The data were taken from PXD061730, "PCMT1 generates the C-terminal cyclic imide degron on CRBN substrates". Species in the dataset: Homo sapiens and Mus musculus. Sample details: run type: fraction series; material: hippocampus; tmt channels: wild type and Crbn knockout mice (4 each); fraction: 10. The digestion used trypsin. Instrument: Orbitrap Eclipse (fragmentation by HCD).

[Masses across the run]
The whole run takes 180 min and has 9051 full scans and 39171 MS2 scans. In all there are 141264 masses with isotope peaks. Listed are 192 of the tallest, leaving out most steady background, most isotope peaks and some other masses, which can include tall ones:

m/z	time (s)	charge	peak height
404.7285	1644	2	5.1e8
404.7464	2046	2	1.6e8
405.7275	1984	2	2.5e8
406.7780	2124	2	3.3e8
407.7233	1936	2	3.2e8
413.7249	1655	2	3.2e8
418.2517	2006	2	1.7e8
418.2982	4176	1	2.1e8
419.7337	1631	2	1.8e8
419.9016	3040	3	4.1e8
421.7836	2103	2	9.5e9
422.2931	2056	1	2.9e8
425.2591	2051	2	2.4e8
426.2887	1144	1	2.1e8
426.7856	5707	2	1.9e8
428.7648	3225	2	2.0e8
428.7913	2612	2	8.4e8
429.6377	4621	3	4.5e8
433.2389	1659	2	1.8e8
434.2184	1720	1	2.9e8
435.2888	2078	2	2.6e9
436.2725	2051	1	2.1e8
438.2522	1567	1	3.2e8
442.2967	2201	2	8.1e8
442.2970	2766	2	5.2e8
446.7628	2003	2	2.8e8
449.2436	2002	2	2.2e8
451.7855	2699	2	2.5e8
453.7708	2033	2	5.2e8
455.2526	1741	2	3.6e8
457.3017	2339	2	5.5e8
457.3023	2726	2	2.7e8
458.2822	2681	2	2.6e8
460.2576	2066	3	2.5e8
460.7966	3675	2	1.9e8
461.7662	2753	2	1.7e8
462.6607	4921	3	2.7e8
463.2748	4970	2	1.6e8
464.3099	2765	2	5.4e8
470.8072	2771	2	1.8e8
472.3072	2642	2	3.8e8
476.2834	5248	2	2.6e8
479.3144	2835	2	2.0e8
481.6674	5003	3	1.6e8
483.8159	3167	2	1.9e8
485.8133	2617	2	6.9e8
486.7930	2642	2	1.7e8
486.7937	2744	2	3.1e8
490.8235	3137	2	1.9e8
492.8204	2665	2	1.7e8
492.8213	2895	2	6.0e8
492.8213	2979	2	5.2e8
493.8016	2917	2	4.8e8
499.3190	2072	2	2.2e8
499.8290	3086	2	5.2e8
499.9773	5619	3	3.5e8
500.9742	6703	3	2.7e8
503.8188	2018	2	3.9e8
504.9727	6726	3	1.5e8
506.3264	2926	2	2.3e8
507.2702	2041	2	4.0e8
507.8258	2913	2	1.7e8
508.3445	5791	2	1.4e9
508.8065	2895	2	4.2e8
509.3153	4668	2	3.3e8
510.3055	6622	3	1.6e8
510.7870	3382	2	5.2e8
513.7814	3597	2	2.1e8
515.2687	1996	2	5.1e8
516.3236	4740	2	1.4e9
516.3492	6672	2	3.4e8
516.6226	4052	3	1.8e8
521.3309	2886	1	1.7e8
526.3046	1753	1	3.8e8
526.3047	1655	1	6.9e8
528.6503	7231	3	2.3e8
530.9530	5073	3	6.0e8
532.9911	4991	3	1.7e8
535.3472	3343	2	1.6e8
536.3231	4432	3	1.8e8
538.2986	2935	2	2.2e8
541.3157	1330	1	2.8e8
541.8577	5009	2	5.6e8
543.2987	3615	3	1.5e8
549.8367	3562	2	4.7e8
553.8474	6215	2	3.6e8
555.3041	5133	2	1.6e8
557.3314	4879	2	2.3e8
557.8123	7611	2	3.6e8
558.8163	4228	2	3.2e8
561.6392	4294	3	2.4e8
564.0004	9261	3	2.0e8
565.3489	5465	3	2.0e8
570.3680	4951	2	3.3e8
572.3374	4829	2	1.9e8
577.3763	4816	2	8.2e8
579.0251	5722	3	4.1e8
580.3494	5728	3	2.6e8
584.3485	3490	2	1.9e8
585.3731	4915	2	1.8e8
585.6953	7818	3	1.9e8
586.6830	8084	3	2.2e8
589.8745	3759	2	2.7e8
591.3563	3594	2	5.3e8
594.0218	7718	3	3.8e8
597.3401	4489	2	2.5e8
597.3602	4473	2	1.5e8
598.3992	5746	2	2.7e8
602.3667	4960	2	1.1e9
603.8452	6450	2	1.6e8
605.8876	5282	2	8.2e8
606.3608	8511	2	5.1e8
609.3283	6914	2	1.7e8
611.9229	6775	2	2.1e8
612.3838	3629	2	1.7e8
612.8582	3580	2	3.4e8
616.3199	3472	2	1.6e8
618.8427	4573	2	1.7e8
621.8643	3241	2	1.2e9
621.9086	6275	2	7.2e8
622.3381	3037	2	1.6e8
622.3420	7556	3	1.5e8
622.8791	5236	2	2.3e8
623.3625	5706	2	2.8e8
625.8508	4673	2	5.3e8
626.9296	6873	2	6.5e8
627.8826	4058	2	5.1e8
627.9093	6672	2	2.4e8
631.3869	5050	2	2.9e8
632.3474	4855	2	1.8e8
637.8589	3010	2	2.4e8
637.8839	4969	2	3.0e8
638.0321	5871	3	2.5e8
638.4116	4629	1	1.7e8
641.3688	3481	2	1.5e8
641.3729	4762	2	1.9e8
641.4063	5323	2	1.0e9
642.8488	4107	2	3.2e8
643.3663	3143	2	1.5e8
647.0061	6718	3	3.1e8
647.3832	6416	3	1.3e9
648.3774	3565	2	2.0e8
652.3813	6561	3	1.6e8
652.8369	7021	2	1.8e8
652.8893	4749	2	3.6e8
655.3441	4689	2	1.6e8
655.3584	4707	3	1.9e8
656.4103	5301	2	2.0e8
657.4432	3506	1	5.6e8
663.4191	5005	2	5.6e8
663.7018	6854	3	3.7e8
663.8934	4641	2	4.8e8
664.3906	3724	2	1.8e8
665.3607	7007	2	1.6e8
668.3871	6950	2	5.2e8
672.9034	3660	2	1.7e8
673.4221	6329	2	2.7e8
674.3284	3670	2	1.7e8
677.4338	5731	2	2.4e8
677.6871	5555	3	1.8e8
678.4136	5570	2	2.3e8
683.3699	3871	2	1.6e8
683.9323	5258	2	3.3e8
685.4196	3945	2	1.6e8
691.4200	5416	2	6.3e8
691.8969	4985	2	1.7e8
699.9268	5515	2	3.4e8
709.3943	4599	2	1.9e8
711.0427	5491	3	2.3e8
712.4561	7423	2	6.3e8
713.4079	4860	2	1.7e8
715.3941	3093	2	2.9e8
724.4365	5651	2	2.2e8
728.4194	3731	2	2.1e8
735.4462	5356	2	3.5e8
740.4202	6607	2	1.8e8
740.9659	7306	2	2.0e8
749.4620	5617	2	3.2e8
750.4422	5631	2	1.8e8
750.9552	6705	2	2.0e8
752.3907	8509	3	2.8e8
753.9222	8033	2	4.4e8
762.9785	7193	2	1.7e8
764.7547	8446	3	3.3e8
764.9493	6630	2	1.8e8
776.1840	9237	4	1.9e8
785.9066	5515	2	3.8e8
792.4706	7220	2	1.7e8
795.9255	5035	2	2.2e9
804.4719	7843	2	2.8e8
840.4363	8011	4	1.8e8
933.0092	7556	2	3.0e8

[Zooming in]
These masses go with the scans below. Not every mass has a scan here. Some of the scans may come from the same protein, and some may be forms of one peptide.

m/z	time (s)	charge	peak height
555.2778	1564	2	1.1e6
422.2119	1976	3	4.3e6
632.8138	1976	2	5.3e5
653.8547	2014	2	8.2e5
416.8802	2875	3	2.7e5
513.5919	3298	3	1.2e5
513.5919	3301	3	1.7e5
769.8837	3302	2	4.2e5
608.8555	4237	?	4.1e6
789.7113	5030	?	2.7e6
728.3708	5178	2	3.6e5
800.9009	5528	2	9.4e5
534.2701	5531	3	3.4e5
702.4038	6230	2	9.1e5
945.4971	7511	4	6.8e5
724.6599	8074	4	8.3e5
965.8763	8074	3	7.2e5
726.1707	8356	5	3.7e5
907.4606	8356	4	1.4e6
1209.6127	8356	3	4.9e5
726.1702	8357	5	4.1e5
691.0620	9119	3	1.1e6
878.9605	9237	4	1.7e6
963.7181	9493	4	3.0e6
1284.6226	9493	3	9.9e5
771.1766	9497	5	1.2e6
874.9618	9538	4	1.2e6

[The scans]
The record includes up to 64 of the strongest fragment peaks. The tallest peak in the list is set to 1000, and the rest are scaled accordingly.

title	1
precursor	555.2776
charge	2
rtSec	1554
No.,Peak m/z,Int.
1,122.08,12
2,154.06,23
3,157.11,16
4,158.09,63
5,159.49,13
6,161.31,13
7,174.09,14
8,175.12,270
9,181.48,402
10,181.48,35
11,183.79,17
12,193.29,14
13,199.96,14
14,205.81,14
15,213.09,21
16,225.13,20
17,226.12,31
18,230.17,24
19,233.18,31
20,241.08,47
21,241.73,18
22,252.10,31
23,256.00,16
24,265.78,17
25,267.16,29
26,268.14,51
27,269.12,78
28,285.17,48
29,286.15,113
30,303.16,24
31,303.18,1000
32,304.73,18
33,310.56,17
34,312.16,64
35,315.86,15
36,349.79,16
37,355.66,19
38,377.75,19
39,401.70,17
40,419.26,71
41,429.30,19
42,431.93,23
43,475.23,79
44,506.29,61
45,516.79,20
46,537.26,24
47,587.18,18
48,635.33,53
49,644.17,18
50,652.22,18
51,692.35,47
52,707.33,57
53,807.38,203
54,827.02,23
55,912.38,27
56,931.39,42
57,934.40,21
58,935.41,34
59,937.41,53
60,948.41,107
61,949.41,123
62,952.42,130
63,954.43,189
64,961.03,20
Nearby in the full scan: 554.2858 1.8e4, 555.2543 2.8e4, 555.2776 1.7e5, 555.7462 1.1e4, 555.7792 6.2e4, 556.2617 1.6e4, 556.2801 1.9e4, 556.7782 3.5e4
Fragment matches: y1 = 175.12, y2 = 303.18, y4 = 475.23, b1 = 419.26, b2 = 506.29, b3 = 635.33, b4 = 692.35, b5 = 807.38, y1-H2O = 157.11, y1-NH3 = 158.09, y2-H2O = 285.17, y2-NH3 = 286.15
Candidate: (+304.21)-NSEGDQR (fairly confident)
Protein: Capping protein-inhibiting regulator of actin dynamics (Cracd, Q5PR69)

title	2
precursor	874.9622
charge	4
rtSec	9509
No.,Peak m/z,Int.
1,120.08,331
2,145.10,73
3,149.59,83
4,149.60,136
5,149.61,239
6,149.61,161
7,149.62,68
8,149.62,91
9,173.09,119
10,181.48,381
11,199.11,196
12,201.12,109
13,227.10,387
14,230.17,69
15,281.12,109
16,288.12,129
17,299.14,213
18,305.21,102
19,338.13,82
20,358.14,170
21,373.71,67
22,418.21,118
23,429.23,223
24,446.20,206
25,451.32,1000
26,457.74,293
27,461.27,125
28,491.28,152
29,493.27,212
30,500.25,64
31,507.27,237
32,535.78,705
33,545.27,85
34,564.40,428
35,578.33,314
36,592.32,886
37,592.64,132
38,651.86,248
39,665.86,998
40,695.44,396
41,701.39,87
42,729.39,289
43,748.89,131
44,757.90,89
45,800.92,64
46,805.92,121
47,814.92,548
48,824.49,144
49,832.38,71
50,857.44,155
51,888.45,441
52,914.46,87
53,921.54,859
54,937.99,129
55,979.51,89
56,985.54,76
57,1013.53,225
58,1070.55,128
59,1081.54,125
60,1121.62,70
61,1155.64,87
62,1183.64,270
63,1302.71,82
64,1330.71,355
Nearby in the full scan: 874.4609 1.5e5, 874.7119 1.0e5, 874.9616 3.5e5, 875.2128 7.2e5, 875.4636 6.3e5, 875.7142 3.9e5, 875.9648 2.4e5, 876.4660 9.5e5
Fragment matches: y1 = 451.32, y2 = 564.40, y3 = 695.44, y4 = 824.49, y5 = 921.54, y5^2+ = 461.27, y7 = 1121.62, b2 = 491.28, b3 = 592.32, b4 = 729.39, b5 = 857.44, b5^2+ = 429.23, b6 = 914.46, b6^2+ = 457.74, b7 = 1013.53, b7^2+ = 507.27, b8 = 1070.55, b8^2+ = 535.78, b9 = 1183.64, b10 = 1330.71, b10^2+ = 665.86, b12^2+ = 757.90, b13^2+ = 814.92, b14^2+ = 888.45, b15^2+ = 937.99, b18^2+ = 1081.54, b12-H2O^2+ = 748.89, b13-H2O^2+ = 805.92, b16-H2O^2+ = 979.51, a4 = 701.39, a7 = 985.54, a9 = 1155.64, a10 = 1302.71, int TA-CO = 145.10, int TA = 173.09, int EP-CO = 199.11, int VT = 201.12, int EP = 227.10, int PSN-H2O = 281.12, int TAD = 288.12, int PSN = 299.14, int PEM = 358.14, int FPSN = 446.20, int PSNFV = 545.27, F immonium = 120.08, whole tag = 305.21
Candidate: (+304.21)-GETHQGVGLFPSNFVTADLTAEPEMIK(+304.21) (confident)
Protein: Signal transducing adapter molecule 1 (Stam, P70297)

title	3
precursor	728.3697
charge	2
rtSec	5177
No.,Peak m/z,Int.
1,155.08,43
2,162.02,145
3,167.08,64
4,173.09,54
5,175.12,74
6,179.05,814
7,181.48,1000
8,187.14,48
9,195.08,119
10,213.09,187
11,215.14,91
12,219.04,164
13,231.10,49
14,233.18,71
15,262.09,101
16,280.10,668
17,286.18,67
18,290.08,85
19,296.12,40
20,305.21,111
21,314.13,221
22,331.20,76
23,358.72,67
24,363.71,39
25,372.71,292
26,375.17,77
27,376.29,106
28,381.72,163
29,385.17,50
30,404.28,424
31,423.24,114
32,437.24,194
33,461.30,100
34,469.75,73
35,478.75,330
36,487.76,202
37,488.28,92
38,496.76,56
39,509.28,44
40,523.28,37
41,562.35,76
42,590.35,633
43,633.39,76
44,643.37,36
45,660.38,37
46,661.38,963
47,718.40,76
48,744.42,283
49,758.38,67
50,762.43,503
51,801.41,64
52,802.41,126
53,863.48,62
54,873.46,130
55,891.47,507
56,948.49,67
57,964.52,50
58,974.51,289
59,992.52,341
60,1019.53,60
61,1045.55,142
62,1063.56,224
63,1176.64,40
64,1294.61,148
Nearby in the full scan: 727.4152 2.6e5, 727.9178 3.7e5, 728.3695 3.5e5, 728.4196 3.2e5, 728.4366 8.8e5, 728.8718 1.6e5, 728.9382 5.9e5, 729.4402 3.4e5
Fragment matches: y1 = 179.05, y2 = 280.10, b1 = 404.28, b2 = 461.30, b3 = 590.35, b4 = 661.38, b5 = 762.43, b6 = 891.47, b7 = 992.52, b8 = 1063.56, b9 = 1176.64, y2-H2O = 262.09, y3-H2O = 375.17, b4-H2O = 643.37, b5-H2O = 744.42, b6-H2O = 873.46, b7-H2O = 974.51, b8-H2O = 1045.55, a1 = 376.29, a3 = 562.35, a4 = 633.39, a6 = 863.48, a7 = 964.52, int AT-H2O = 155.08, int AT = 173.09, int LT-CO = 187.14, int TE-H2O = 213.09, int LT = 215.14, int TE = 231.10, int TAL = 286.18, whole tag = 305.21
Candidate: (+304.21)-VGEATETALTC(+57.02) (confident)
Protein: Sarcoplasmic/endoplasmic reticulum calcium ATPase 2 (Atp2a2, O55143) (or a close relative)

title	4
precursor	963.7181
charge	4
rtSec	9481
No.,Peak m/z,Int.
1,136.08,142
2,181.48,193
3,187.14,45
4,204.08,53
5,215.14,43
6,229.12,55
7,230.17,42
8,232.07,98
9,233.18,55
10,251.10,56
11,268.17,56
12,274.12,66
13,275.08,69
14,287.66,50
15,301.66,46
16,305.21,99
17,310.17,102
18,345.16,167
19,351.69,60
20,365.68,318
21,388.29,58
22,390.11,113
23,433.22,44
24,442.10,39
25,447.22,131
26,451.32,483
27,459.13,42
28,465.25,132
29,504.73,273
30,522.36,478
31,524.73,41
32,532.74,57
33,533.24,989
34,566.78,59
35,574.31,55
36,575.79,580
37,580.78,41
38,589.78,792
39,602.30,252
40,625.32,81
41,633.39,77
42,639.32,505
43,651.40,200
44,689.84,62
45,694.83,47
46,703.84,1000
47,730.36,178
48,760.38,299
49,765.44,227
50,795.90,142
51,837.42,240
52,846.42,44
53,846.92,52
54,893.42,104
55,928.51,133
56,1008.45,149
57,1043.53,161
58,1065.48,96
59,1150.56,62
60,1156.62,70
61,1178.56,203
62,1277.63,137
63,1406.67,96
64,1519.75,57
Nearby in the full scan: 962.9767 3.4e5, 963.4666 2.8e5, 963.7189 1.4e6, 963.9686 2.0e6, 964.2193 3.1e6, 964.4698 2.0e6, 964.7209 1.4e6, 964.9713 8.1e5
Fragment matches: y1 = 451.32, y2 = 522.36, y3 = 651.40, y4 = 765.44, y5 = 928.51, y6 = 1043.53, y7 = 1156.62, b1 = 465.25, b2 = 602.30, b2^2+ = 301.66, b3 = 730.36, b3^2+ = 365.68, b4 = 893.42, b4^2+ = 447.22, b5 = 1008.45, b5^2+ = 504.73, b6 = 1065.48, b6^2+ = 533.24, b7 = 1178.56, b7^2+ = 589.78, b8 = 1277.63, b8^2+ = 639.32, b9 = 1406.67, b9^2+ = 703.84, b10 = 1519.75, b10^2+ = 760.38, b11^2+ = 795.90, b12^2+ = 846.42, y3-H2O = 633.39, b6-NH3^2+ = 524.73, b7-H2O^2+ = 580.78, b9-H2O^2+ = 694.83, b12-H2O^2+ = 837.42, a2 = 574.31, a7 = 1150.56, int TI-CO = 187.14, int C(+57.02)A-CO = 204.08, int TI = 215.14, int VE = 229.12, int C(+57.02)A = 232.07, int IC(+57.02) = 274.12, int C(+57.02)N = 275.08, int IC(+57.02)A = 345.16, int C(+57.02)ND = 390.11, Y immonium = 136.08, whole tag = 305.21, b12^2+ M+1 = 846.92
Candidate: (+304.21)-C(+57.02)HQYDGLVELATIC(+57.02)ALC(+57.02)NDSALDYNEAK(+304.21) (confident)
Protein: Sarcoplasmic/endoplasmic reticulum calcium ATPase 2 (Atp2a2, O55143)

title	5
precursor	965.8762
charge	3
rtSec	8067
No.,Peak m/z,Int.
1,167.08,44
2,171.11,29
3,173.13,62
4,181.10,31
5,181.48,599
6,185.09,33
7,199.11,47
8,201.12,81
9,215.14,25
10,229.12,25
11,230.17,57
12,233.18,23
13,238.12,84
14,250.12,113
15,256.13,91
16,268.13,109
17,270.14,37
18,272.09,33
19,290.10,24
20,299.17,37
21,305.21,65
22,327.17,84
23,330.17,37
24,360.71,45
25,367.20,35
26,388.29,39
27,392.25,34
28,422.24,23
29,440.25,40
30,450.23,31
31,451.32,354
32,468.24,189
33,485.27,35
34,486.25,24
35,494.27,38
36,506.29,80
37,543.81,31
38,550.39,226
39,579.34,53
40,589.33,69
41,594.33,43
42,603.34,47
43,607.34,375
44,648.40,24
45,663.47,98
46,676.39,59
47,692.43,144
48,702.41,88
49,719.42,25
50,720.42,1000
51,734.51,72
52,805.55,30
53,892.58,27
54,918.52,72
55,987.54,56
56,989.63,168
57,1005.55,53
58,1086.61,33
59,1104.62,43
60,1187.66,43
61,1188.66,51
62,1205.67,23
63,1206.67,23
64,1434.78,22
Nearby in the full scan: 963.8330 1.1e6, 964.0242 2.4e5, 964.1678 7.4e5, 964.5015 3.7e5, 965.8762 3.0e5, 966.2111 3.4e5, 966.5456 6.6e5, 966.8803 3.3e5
Fragment matches: y1 = 451.32, y2 = 550.39, y3 = 663.47, y4 = 734.51, y5 = 805.55, y6 = 892.58, y7 = 989.63, b1 = 392.25, b2 = 506.29, b3 = 607.34, b4 = 720.42, b6 = 918.52, b7 = 1005.55, b8 = 1104.62, b9 = 1205.67, b3-H2O = 589.33, b4-H2O = 702.41, b7-H2O = 987.54, b8-H2O = 1086.61, b9-H2O = 1187.66, a3 = 579.34, a4 = 692.43, int PS-H2O = 167.08, int PT-CO = 171.11, int VT-CO = 173.13, int PT-H2O = 181.10, int PS = 185.09, int PT = 199.11, int VT = 201.12, int TL = 215.14, int VE = 229.12, int SAP-H2O = 238.12, int SAP = 256.13, int SDS-H2O = 272.09, int SDS = 290.10, int APSA = 327.17, int TVE = 330.17, int PSAAL = 440.25, int PTSVT = 486.25, whole tag = 305.21, b9-H2O M+1 = 1188.66, b9 M+1 = 1206.67
Candidate: (+304.21)-SNTLPTSVTVEISDSAPSAALVK(+304.21) (confident)
Protein: Capping protein-inhibiting regulator of actin dynamics (Cracd, Q5PR69)

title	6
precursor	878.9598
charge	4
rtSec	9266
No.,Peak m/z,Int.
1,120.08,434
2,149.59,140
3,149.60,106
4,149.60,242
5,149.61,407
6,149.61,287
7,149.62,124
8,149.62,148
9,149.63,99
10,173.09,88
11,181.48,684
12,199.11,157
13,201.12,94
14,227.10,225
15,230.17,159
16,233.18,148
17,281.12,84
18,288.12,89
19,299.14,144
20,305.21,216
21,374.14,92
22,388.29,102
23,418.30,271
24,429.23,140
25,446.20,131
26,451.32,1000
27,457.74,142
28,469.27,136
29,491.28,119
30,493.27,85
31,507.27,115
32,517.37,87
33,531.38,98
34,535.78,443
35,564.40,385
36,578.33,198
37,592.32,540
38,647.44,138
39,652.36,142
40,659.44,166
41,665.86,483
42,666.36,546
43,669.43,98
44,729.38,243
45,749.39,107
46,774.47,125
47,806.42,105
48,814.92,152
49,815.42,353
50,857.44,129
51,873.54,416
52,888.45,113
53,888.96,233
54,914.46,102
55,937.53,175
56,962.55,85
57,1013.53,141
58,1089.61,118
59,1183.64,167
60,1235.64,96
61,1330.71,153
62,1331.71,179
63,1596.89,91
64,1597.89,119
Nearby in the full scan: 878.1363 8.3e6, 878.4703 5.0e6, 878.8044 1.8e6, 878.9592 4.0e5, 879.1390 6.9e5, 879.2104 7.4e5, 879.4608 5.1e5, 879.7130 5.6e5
Compared with scan 2, this peptide measures about 15.99 Da heavier. The peaks in common include scan 2's b8^2+, b9, b10, b10^2+, b13^2+, b14^2+, y1 and y2. Moved by the same mass, divided by the ion's charge: scan 2's y5 to 937.53, y5^2+ to 469.27.
Fragment matches: y1 = 451.32, y2 = 564.40, y5 = 937.53, y5^2+ = 469.27, b2 = 491.28, b3 = 592.32, b4 = 729.38, b5 = 857.44, b5^2+ = 429.23, b6 = 914.46, b6^2+ = 457.74, b7 = 1013.53, b7^2+ = 507.27, b8^2+ = 535.78, b9 = 1183.64, b10 = 1330.71, b10^2+ = 665.86, b13^2+ = 814.92, b14^2+ = 888.45, y3-CH4SO = 647.44, y5-CH4SO = 873.54, int TA = 173.09, int EP-CO = 199.11, int VT = 201.12, int EP = 227.10, int PSN-H2O = 281.12, int TAD = 288.12, int PSN = 299.14, int PEM(+15.99) = 374.14, int FPSN = 446.20, F immonium = 120.08, whole tag = 305.21, b10^2+ M+1 = 666.36, b14^2+ M+1 = 888.96, b10 M+1 = 1331.71
Candidate: (+304.21)-GETHQGVGLFPSNFVTADLTAEPEM(+15.99)IK(+304.21) (confident)
Protein: Signal transducing adapter molecule 1 (Stam, P70297)

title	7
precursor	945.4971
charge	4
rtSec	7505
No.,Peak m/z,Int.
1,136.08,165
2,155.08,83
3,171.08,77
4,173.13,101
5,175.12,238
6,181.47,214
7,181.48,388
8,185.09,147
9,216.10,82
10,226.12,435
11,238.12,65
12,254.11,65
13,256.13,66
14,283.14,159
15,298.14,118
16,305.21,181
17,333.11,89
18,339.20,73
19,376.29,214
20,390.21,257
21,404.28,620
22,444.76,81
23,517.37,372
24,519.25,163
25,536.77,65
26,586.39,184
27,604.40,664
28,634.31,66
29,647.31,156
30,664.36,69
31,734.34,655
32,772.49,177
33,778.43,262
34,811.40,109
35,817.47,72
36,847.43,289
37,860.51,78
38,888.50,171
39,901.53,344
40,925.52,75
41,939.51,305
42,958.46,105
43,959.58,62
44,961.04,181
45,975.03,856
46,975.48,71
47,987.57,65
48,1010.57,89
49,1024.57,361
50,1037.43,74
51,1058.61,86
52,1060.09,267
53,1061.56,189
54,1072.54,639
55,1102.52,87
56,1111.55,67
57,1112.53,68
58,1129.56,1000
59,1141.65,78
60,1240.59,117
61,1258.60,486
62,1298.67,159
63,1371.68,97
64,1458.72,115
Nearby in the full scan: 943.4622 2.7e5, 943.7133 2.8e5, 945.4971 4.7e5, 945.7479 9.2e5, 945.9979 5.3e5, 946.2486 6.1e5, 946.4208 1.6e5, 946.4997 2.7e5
Fragment matches: y1 = 175.12, y3 = 390.21, y4 = 519.25, y5 = 647.31, y6 = 734.34, y7 = 847.43, y8 = 975.48, y9 = 1072.54, y9^2+ = 536.77, y10 = 1129.56, y11 = 1258.60, y12 = 1371.68, y13 = 1458.72, b1 = 404.28, b2 = 517.37, b3 = 604.40, b5 = 772.49, b6 = 901.53, b7 = 1061.56, b11^2+ = 778.43, b15^2+ = 939.51, b16^2+ = 975.03, b17^2+ = 1024.57, b18^2+ = 1060.09, y8-NH3 = 958.46, y10-H2O = 1111.55, y10-NH3 = 1112.53, y11-H2O = 1240.59, b3-H2O = 586.39, a1 = 376.29, int PG = 155.08, int SP = 185.09, int SQ = 216.10, int PQ = 226.12, int SPA-H2O = 238.12, int SPA = 256.13, int GPQ = 283.14, int PAE = 298.14, int PQL = 339.20, whole tag = 305.21
Candidate: (+304.21)-VLSPAEC(+57.02)PQLRPPGAAVATTSLEGPQLSQESQR (confident)
Protein: KN motif and ankyrin repeat domain-containing protein 2 (Kank2, Q8BX02)

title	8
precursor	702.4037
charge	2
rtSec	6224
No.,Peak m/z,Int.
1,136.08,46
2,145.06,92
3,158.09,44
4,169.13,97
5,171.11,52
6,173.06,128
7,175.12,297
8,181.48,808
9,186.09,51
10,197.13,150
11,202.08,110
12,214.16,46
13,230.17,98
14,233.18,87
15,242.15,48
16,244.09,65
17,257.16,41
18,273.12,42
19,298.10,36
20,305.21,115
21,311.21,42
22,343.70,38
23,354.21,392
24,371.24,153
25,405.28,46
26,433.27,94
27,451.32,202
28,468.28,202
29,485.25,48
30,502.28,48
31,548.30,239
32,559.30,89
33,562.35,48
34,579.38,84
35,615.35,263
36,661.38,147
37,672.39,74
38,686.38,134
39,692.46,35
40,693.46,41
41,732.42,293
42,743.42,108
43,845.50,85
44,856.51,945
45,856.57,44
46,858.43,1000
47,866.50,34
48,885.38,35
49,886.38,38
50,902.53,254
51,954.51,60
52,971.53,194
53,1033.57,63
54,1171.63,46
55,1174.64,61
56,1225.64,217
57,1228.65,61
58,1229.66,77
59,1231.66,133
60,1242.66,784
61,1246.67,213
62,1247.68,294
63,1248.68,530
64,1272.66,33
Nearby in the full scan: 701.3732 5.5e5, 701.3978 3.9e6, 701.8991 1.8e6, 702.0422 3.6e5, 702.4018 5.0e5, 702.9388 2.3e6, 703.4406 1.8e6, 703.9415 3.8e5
Fragment matches: y1 = 175.12, y3 = 371.24, y4 = 502.28, y5 = 559.30, y6 = 672.39, y7 = 743.42, y8 = 856.51, y9 = 971.53, b1 = 433.27, b2 = 548.30, b3 = 661.38, b4 = 732.42, b5 = 845.50, b6 = 902.53, b7 = 1033.57, y1-NH3 = 158.09, y2-NH3 = 257.16, y3-NH3 = 354.21, y4-NH3 = 485.25, y9-NH3 = 954.51, a1 = 405.28, int ALG = 242.15, whole tag = 305.21
Candidate: (+304.21)-QDLALGMPVR (confident)
Protein: Protein zyg-11 homolog B (Zyg11b, Q3UFS0)

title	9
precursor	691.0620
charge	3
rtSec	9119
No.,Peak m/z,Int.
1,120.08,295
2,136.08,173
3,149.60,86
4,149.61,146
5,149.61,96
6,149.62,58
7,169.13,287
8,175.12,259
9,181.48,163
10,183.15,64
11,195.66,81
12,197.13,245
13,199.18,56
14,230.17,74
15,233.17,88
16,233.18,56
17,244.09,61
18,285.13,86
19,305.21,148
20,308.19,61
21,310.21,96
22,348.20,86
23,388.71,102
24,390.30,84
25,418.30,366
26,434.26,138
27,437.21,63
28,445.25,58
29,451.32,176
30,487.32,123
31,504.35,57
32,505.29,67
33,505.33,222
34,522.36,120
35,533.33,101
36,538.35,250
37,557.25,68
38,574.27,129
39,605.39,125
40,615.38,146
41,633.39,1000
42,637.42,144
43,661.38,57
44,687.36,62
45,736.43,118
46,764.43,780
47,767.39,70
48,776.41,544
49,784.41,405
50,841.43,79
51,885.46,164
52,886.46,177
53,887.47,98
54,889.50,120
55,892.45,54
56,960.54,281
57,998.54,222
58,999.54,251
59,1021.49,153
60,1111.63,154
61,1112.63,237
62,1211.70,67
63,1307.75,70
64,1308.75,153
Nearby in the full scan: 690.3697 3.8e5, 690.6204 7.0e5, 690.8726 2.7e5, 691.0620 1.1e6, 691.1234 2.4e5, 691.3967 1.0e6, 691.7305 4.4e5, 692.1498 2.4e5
Fragment matches: y1 = 175.12, y3 = 437.21, y4 = 574.27, y5 = 687.36, y6 = 784.41, y7 = 885.46, y8 = 998.54, y9 = 1111.63, y11 = 1307.75, b1 = 418.30, b2 = 505.33, b3 = 633.39, b4 = 764.43, y4-NH3 = 557.25, y6-NH3 = 767.39, b2-H2O = 487.32, b3-H2O = 615.38, a1 = 390.30, a3 = 605.39, a4 = 736.43, int PV-CO = 169.13, int PV = 197.13, int HF = 285.13, int PVI = 310.21, int PLH = 348.20, F immonium = 120.08, whole tag = 305.21, y7 M+1 = 886.46, y8 M+1 = 999.54
Candidate: (+304.21)-ISQMPVILTPLHFDR (confident)
Protein: GMP synthase [glutamine-hydrolyzing] (Gmps, Q3THK7)

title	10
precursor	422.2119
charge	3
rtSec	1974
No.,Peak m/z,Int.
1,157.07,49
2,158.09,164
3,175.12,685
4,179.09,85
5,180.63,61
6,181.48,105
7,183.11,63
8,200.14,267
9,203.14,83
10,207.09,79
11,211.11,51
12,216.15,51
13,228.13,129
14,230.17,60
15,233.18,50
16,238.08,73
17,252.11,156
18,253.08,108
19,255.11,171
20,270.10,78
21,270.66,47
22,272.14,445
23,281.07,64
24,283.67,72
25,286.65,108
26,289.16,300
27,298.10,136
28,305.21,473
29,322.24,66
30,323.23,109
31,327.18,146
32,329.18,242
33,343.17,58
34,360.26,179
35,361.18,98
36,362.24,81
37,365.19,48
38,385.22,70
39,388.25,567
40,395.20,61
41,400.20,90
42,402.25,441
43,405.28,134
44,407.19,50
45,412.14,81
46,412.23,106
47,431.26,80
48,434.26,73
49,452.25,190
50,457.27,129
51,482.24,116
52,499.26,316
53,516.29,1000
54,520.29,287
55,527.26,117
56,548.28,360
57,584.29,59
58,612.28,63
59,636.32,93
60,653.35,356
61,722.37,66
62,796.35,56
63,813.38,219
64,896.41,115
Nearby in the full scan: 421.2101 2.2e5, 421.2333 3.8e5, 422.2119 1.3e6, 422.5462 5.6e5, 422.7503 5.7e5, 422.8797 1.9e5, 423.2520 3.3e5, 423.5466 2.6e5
Fragment matches: y1 = 175.12, y2 = 289.16, y3 = 402.25, y4 = 516.29, y5 = 653.35, y5^2+ = 327.18, y6 = 813.38, y6^2+ = 407.19, b1 = 452.25, b2 = 612.28, y1-NH3 = 158.09, y2-NH3 = 272.14, y3-NH3 = 385.22, y4-NH3 = 499.26, y5-NH3 = 636.32, y6-NH3 = 796.35, b2-CH4SO = 548.28, a2 = 584.29, int NI-CO = 200.14, int NI = 228.13, int HN = 252.11, int C(+57.02)H-CO = 270.10, int C(+57.02)H = 298.10, int HNI = 365.19, int C(+57.02)HN = 412.14, whole tag = 305.21
Candidate: (+304.21)-M(+15.99)C(+57.02)HNINR (confident)
Protein: GMP synthase [glutamine-hydrolyzing] (Gmps, Q3THK7)

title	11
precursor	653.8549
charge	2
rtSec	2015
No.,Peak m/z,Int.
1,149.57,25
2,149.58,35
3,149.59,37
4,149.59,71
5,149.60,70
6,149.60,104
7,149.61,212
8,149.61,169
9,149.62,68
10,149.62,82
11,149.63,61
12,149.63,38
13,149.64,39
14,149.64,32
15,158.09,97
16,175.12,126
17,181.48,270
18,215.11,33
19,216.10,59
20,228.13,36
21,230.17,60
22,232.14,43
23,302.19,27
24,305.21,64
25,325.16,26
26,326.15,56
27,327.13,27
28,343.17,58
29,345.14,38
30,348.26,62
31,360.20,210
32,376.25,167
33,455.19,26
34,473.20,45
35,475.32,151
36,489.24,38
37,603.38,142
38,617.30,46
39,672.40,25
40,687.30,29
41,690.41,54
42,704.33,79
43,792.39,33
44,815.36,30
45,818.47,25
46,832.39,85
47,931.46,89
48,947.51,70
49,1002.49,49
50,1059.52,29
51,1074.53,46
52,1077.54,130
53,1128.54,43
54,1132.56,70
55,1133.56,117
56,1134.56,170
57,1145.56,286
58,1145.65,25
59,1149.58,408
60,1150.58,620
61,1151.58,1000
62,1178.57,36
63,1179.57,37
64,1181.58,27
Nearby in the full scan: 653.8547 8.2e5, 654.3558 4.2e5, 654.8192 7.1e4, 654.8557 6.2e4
Fragment matches: y1 = 175.12, y2 = 232.14, y3 = 360.20, y4 = 489.24, y5 = 617.30, y6 = 704.33, y7 = 832.39, y8 = 931.46, b1 = 376.25, b2 = 475.32, b3 = 603.38, b4 = 690.41, b5 = 818.47, b6 = 947.51, y1-NH3 = 158.09, y2-NH3 = 215.11, y3-NH3 = 343.17, y6-NH3 = 687.30, y7-NH3 = 815.36, b4-H2O = 672.40, a1 = 348.26, int SQE-H2O = 327.13, int SQE = 345.14, int QSQE = 473.20, whole tag = 305.21
Candidate: (+304.21)-AVQSQEQGR (confident)
Protein: FERM and PDZ domain-containing protein 3 (FRMPD3, Q5JV73, Homo sapiens)

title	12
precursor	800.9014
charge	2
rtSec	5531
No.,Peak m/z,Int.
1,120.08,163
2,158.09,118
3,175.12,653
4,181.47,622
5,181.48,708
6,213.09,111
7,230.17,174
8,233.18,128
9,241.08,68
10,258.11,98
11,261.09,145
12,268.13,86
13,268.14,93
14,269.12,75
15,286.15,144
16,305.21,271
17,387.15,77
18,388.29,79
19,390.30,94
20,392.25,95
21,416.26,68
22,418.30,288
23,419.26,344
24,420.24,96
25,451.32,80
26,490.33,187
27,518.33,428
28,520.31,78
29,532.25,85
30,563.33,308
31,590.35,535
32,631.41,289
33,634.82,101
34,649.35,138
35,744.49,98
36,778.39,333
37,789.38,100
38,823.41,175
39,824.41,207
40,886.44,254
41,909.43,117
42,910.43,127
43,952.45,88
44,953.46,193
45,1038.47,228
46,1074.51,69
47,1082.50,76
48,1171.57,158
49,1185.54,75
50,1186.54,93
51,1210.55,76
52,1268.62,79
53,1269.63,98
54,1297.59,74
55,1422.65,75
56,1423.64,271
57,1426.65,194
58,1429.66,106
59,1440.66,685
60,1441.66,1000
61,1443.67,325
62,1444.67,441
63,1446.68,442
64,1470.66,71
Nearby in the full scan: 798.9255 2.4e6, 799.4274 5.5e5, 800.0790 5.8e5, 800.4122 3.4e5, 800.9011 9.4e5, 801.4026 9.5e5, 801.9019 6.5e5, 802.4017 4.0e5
Fragment matches: y1 = 175.12, y3 = 416.26, y4 = 563.33, y6 = 823.41, y7 = 952.45, b1 = 392.25, b2 = 520.31, b3 = 649.35, b4 = 778.39, b5 = 909.43, b6 = 1038.47, b7 = 1185.54, y1-NH3 = 158.09, y2-NH3 = 286.15, y8-H2O^2+ = 532.25, int QEE = 387.15, F immonium = 120.08, whole tag = 305.21, b5 M+1 = 910.43, b7 M+1 = 1186.54
Candidate: (+304.21)-SQEEMEFIQR (confident)
Protein: Alpha-ketoglutarate dehydrogenase component 4 (Kgd4, Q9CQX8)

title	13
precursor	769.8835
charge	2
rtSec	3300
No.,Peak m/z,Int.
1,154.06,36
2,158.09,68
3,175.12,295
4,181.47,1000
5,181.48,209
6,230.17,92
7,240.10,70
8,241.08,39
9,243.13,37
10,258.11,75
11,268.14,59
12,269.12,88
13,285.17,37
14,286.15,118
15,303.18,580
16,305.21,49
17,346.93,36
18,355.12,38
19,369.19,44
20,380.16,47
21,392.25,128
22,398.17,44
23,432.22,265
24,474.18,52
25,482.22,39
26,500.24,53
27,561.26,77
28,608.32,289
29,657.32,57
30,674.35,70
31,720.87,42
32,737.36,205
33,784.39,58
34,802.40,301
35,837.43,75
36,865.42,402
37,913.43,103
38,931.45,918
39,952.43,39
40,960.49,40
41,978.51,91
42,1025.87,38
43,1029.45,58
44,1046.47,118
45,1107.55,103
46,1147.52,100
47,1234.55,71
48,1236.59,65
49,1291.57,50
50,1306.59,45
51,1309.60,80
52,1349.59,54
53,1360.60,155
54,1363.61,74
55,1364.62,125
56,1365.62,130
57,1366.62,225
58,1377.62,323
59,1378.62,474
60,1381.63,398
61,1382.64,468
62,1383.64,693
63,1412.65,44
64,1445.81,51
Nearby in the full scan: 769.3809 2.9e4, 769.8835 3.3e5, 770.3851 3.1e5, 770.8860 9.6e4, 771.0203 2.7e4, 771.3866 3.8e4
Fragment matches: y1 = 175.12, y2 = 303.18, y3 = 432.22, y4 = 561.26, y5 = 674.35, y6 = 802.40, y7 = 931.45, y8 = 1046.47, y9 = 1147.52, b1 = 392.25, b3 = 608.32, b4 = 737.36, b5 = 865.42, b6 = 978.51, b7 = 1107.55, b8 = 1236.59, y1-NH3 = 158.09, y2-H2O = 285.17, y2-NH3 = 286.15, y5-NH3 = 657.32, y6-H2O = 784.39, y7-H2O = 913.43, y8-NH3 = 1029.45, b6-H2O = 960.49, a5 = 837.43, int EQ-H2O = 240.10, int LE = 243.13, int EQ = 258.11, int TDEQ = 474.18, int EQLE = 500.24, whole tag = 305.21
Candidate: (+304.21)-STDEQLEEQR (confident)
Protein: Potassium channel tetramerisation domain containing 17 (Kctd17, E0CYQ0)

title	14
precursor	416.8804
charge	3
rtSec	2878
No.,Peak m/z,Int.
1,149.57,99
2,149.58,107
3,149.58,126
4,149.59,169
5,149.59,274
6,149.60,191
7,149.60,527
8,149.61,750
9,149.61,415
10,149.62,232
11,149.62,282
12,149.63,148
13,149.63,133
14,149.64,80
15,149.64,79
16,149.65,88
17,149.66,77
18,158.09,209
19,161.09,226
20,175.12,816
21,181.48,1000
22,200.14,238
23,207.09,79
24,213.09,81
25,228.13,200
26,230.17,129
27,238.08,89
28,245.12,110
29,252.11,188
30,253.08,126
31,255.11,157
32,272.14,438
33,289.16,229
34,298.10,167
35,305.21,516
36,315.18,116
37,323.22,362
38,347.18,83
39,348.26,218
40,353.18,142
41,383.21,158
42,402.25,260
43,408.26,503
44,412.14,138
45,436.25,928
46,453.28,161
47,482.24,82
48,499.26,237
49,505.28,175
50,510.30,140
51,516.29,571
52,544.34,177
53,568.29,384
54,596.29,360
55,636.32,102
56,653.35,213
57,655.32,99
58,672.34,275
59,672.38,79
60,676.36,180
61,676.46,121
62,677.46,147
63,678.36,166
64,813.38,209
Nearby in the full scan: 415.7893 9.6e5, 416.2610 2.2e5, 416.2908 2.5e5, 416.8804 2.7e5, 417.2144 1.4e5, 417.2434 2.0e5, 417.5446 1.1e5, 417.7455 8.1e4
Compared with scan 10, the neutral mass is about 15.99 Da lighter. Shared peaks include that scan's y1, y2, y3, y4, y5 and y6. Shifted by that mass: scan 10's b1 to 436.25, b2 to 596.29.
Fragment matches: y1 = 175.12, y2 = 289.16, y3 = 402.25, y4 = 516.29, y5 = 653.35, y6 = 813.38, b1 = 436.25, b2 = 596.29, y1-NH3 = 158.09, y2-NH3 = 272.14, y4-NH3 = 499.26, y5-NH3 = 636.32, a1 = 408.26, a2 = 568.29, int C(+57.02)HN = 412.14, whole tag = 305.21
Candidate: (+304.21)-MC(+57.02)HNINR (confident)
Protein: GMP synthase [glutamine-hydrolyzing] (Gmps, Q3THK7)

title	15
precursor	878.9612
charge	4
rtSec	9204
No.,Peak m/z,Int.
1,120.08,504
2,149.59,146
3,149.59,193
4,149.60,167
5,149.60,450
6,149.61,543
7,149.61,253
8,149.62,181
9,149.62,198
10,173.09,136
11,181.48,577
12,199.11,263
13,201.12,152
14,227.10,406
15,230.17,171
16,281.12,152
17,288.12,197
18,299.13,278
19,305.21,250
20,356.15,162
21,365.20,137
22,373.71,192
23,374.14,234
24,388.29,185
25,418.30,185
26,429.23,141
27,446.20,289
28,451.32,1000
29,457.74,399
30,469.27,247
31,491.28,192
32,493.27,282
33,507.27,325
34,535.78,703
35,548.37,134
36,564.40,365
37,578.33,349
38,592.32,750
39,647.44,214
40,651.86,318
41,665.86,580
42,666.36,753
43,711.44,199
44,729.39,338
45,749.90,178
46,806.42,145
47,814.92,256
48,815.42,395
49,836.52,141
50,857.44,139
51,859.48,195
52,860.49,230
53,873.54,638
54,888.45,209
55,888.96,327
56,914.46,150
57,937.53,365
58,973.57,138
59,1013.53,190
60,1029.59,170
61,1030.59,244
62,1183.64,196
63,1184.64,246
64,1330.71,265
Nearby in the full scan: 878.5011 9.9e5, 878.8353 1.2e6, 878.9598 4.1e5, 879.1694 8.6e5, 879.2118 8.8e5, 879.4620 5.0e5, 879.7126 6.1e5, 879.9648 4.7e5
Same precursor as scan 6. The peaks in common include that scan's b10, b10^2+, b13^2+, b14^2+, y1, y2, y5 and y5^2+.
Fragment matches: y1 = 451.32, y2 = 564.40, y3 = 711.44, y5 = 937.53, y5^2+ = 469.27, b2 = 491.28, b3 = 592.32, b4 = 729.39, b4^2+ = 365.20, b5 = 857.44, b5^2+ = 429.23, b6 = 914.46, b6^2+ = 457.74, b7 = 1013.53, b7^2+ = 507.27, b8^2+ = 535.78, b9 = 1183.64, b10 = 1330.71, b10^2+ = 665.86, b13^2+ = 814.92, b14^2+ = 888.45, y3-CH4SO = 647.44, y5-CH4SO = 873.54, int TA = 173.09, int EP-CO = 199.11, int VT = 201.12, int EP = 227.10, int PSN-H2O = 281.12, int TAD = 288.12, int PSN = 299.13, int EPE = 356.15, int PEM(+15.99) = 374.14, int FPSN = 446.20, F immonium = 120.08, whole tag = 305.21, b10^2+ M+1 = 666.36, b13^2+ M+1 = 815.42, b14^2+ M+1 = 888.96, b9 M+1 = 1184.64
Candidate: (+304.21)-GETHQGVGLFPSNFVTADLTAEPEM(+15.99)IK(+304.21) (confident)
Protein: Signal transducing adapter molecule 1 (Stam, P70297)

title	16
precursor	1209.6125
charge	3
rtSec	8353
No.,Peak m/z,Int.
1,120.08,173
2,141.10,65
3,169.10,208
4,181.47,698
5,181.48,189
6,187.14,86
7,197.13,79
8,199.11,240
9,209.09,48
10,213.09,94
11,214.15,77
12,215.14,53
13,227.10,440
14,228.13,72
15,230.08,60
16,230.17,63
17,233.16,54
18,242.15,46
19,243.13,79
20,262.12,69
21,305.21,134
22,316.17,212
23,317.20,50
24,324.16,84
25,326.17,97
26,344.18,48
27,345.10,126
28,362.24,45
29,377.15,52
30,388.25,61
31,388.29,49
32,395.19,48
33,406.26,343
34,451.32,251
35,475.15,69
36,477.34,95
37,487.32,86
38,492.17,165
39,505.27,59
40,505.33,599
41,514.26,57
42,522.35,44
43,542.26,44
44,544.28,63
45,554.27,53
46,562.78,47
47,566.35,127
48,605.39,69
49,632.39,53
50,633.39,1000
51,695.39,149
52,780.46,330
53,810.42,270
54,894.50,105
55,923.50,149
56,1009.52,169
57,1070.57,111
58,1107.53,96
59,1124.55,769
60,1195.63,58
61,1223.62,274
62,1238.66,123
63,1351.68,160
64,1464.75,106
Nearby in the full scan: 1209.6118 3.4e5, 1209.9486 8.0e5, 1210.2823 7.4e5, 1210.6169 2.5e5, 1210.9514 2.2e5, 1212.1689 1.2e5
Fragment matches: y1 = 451.32, y2 = 566.35, y3 = 695.39, y4 = 810.42, y5 = 923.50, y6 = 1070.57, y8 = 1238.66, b1 = 406.26, b2 = 505.33, b3 = 633.39, b4 = 780.46, b5 = 894.50, b6 = 1009.52, b7 = 1124.55, b8 = 1223.62, b9 = 1351.68, b10 = 1464.75, b2-H2O = 487.32, b7-NH3 = 1107.53, a2 = 477.34, a3 = 605.39, a8 = 1195.63, int PA-CO = 141.10, int PA = 169.10, int TI-CO = 187.14, int TI-H2O = 197.13, int EP-CO = 199.11, int EP-H2O = 209.09, int QI-CO = 214.15, int TI = 215.14, int EP = 227.10, int VQ = 228.13, int ND = 230.08, int QI = 242.15, int IE = 243.13, int FN = 262.12, int PAF = 316.17, int PEP = 324.16, int IET-H2O = 326.17, int IET = 344.18, int NDD = 345.10, int FND = 377.15, int PEPA = 395.19, int FNDD = 492.17, int PEPAF = 542.26, int PAFID = 544.28, F immonium = 120.08, whole tag = 305.21
Candidate: (+304.21)-TVQFNDDVQIETIEPEPEPAFIDEDK(+304.21) (confident)
Protein: Signal transducing adapter molecule 1 (Stam, P70297)

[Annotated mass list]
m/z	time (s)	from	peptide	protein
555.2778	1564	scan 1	(+304.21)-NSEGDQR	Cracd
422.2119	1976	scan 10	(+304.21)-M(+15.99)C(+57.02)HNINR	Gmps
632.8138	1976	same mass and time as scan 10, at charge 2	(+304.21)-M(+15.99)C(+57.02)HNINR	Gmps
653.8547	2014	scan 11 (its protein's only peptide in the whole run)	(+304.21)-AVQSQEQGR	FRMPD3 (rests on one peptide)
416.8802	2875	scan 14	(+304.21)-MC(+57.02)HNINR	Gmps
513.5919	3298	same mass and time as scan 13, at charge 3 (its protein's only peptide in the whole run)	(+304.21)-STDEQLEEQR	Kctd17 (rests on one peptide)
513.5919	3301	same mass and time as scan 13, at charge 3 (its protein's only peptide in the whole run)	(+304.21)-STDEQLEEQR	Kctd17 (rests on one peptide)
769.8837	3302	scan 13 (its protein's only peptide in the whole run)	(+304.21)-STDEQLEEQR	Kctd17 (rests on one peptide)
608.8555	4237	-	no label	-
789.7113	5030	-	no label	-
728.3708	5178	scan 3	(+304.21)-VGEATETALTC(+57.02)	Atp2a2 (or a close relative)
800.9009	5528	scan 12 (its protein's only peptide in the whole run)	(+304.21)-SQEEMEFIQR	Kgd4 (rests on one peptide)
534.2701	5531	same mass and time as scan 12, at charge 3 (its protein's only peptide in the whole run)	(+304.21)-SQEEMEFIQR	Kgd4 (rests on one peptide)
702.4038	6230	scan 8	(+304.21)-QDLALGMPVR	Zyg11b
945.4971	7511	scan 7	(+304.21)-VLSPAEC(+57.02)PQLRPPGAAVATTSLEGPQLSQESQR	Kank2
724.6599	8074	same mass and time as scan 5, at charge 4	(+304.21)-SNTLPTSVTVEISDSAPSAALVK(+304.21)	Cracd
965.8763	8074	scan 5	(+304.21)-SNTLPTSVTVEISDSAPSAALVK(+304.21)	Cracd
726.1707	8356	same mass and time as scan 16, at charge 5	(+304.21)-TVQFNDDVQIETIEPEPEPAFIDEDK(+304.21)	Stam
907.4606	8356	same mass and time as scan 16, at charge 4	(+304.21)-TVQFNDDVQIETIEPEPEPAFIDEDK(+304.21)	Stam
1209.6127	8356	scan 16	(+304.21)-TVQFNDDVQIETIEPEPEPAFIDEDK(+304.21)	Stam
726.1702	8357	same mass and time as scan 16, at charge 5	(+304.21)-TVQFNDDVQIETIEPEPEPAFIDEDK(+304.21)	Stam
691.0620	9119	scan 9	(+304.21)-ISQMPVILTPLHFDR	Gmps
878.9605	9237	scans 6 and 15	(+304.21)-GETHQGVGLFPSNFVTADLTAEPEM(+15.99)IK(+304.21)	Stam
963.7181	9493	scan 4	(+304.21)-C(+57.02)HQYDGLVELATIC(+57.02)ALC(+57.02)NDSALDYNEAK(+304.21)	Atp2a2
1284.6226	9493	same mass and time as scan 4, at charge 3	(+304.21)-C(+57.02)HQYDGLVELATIC(+57.02)ALC(+57.02)NDSALDYNEAK(+304.21)	Atp2a2
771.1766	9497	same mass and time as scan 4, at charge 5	(+304.21)-C(+57.02)HQYDGLVELATIC(+57.02)ALC(+57.02)NDSALDYNEAK(+304.21)	Atp2a2
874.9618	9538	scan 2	(+304.21)-GETHQGVGLFPSNFVTADLTAEPEMIK(+304.21)	Stam

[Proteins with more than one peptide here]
- Scans 1 and 5: 2 peptides of Capping protein-inhibiting regulator of actin dynamics (Cracd, Q5PR69). These scans cover residues 750-756 and 1230-1252 of its 1291 residues.
- Scans 2, 6, 15 and 16: 2 peptides of Signal transducing adapter molecule 1 (Stam, P70297). These scans cover residues 250-276 and 281-306 of its 548 residues.
- Scans 3 and 4: 2 peptides of Sarcoplasmic/endoplasmic reticulum calcium ATPase 2 (Atp2a2, O55143). These scans cover residues 404-431 and 437-447 of its 1044 residues. 1 of the peptides could also come from a close relative.
- Scans 9, 10 and 14: 2 peptides of GMP synthase [glutamine-hydrolyzing] (Gmps, Q3THK7). These scans cover residues 553-559 and 608-622 of its 693 residues.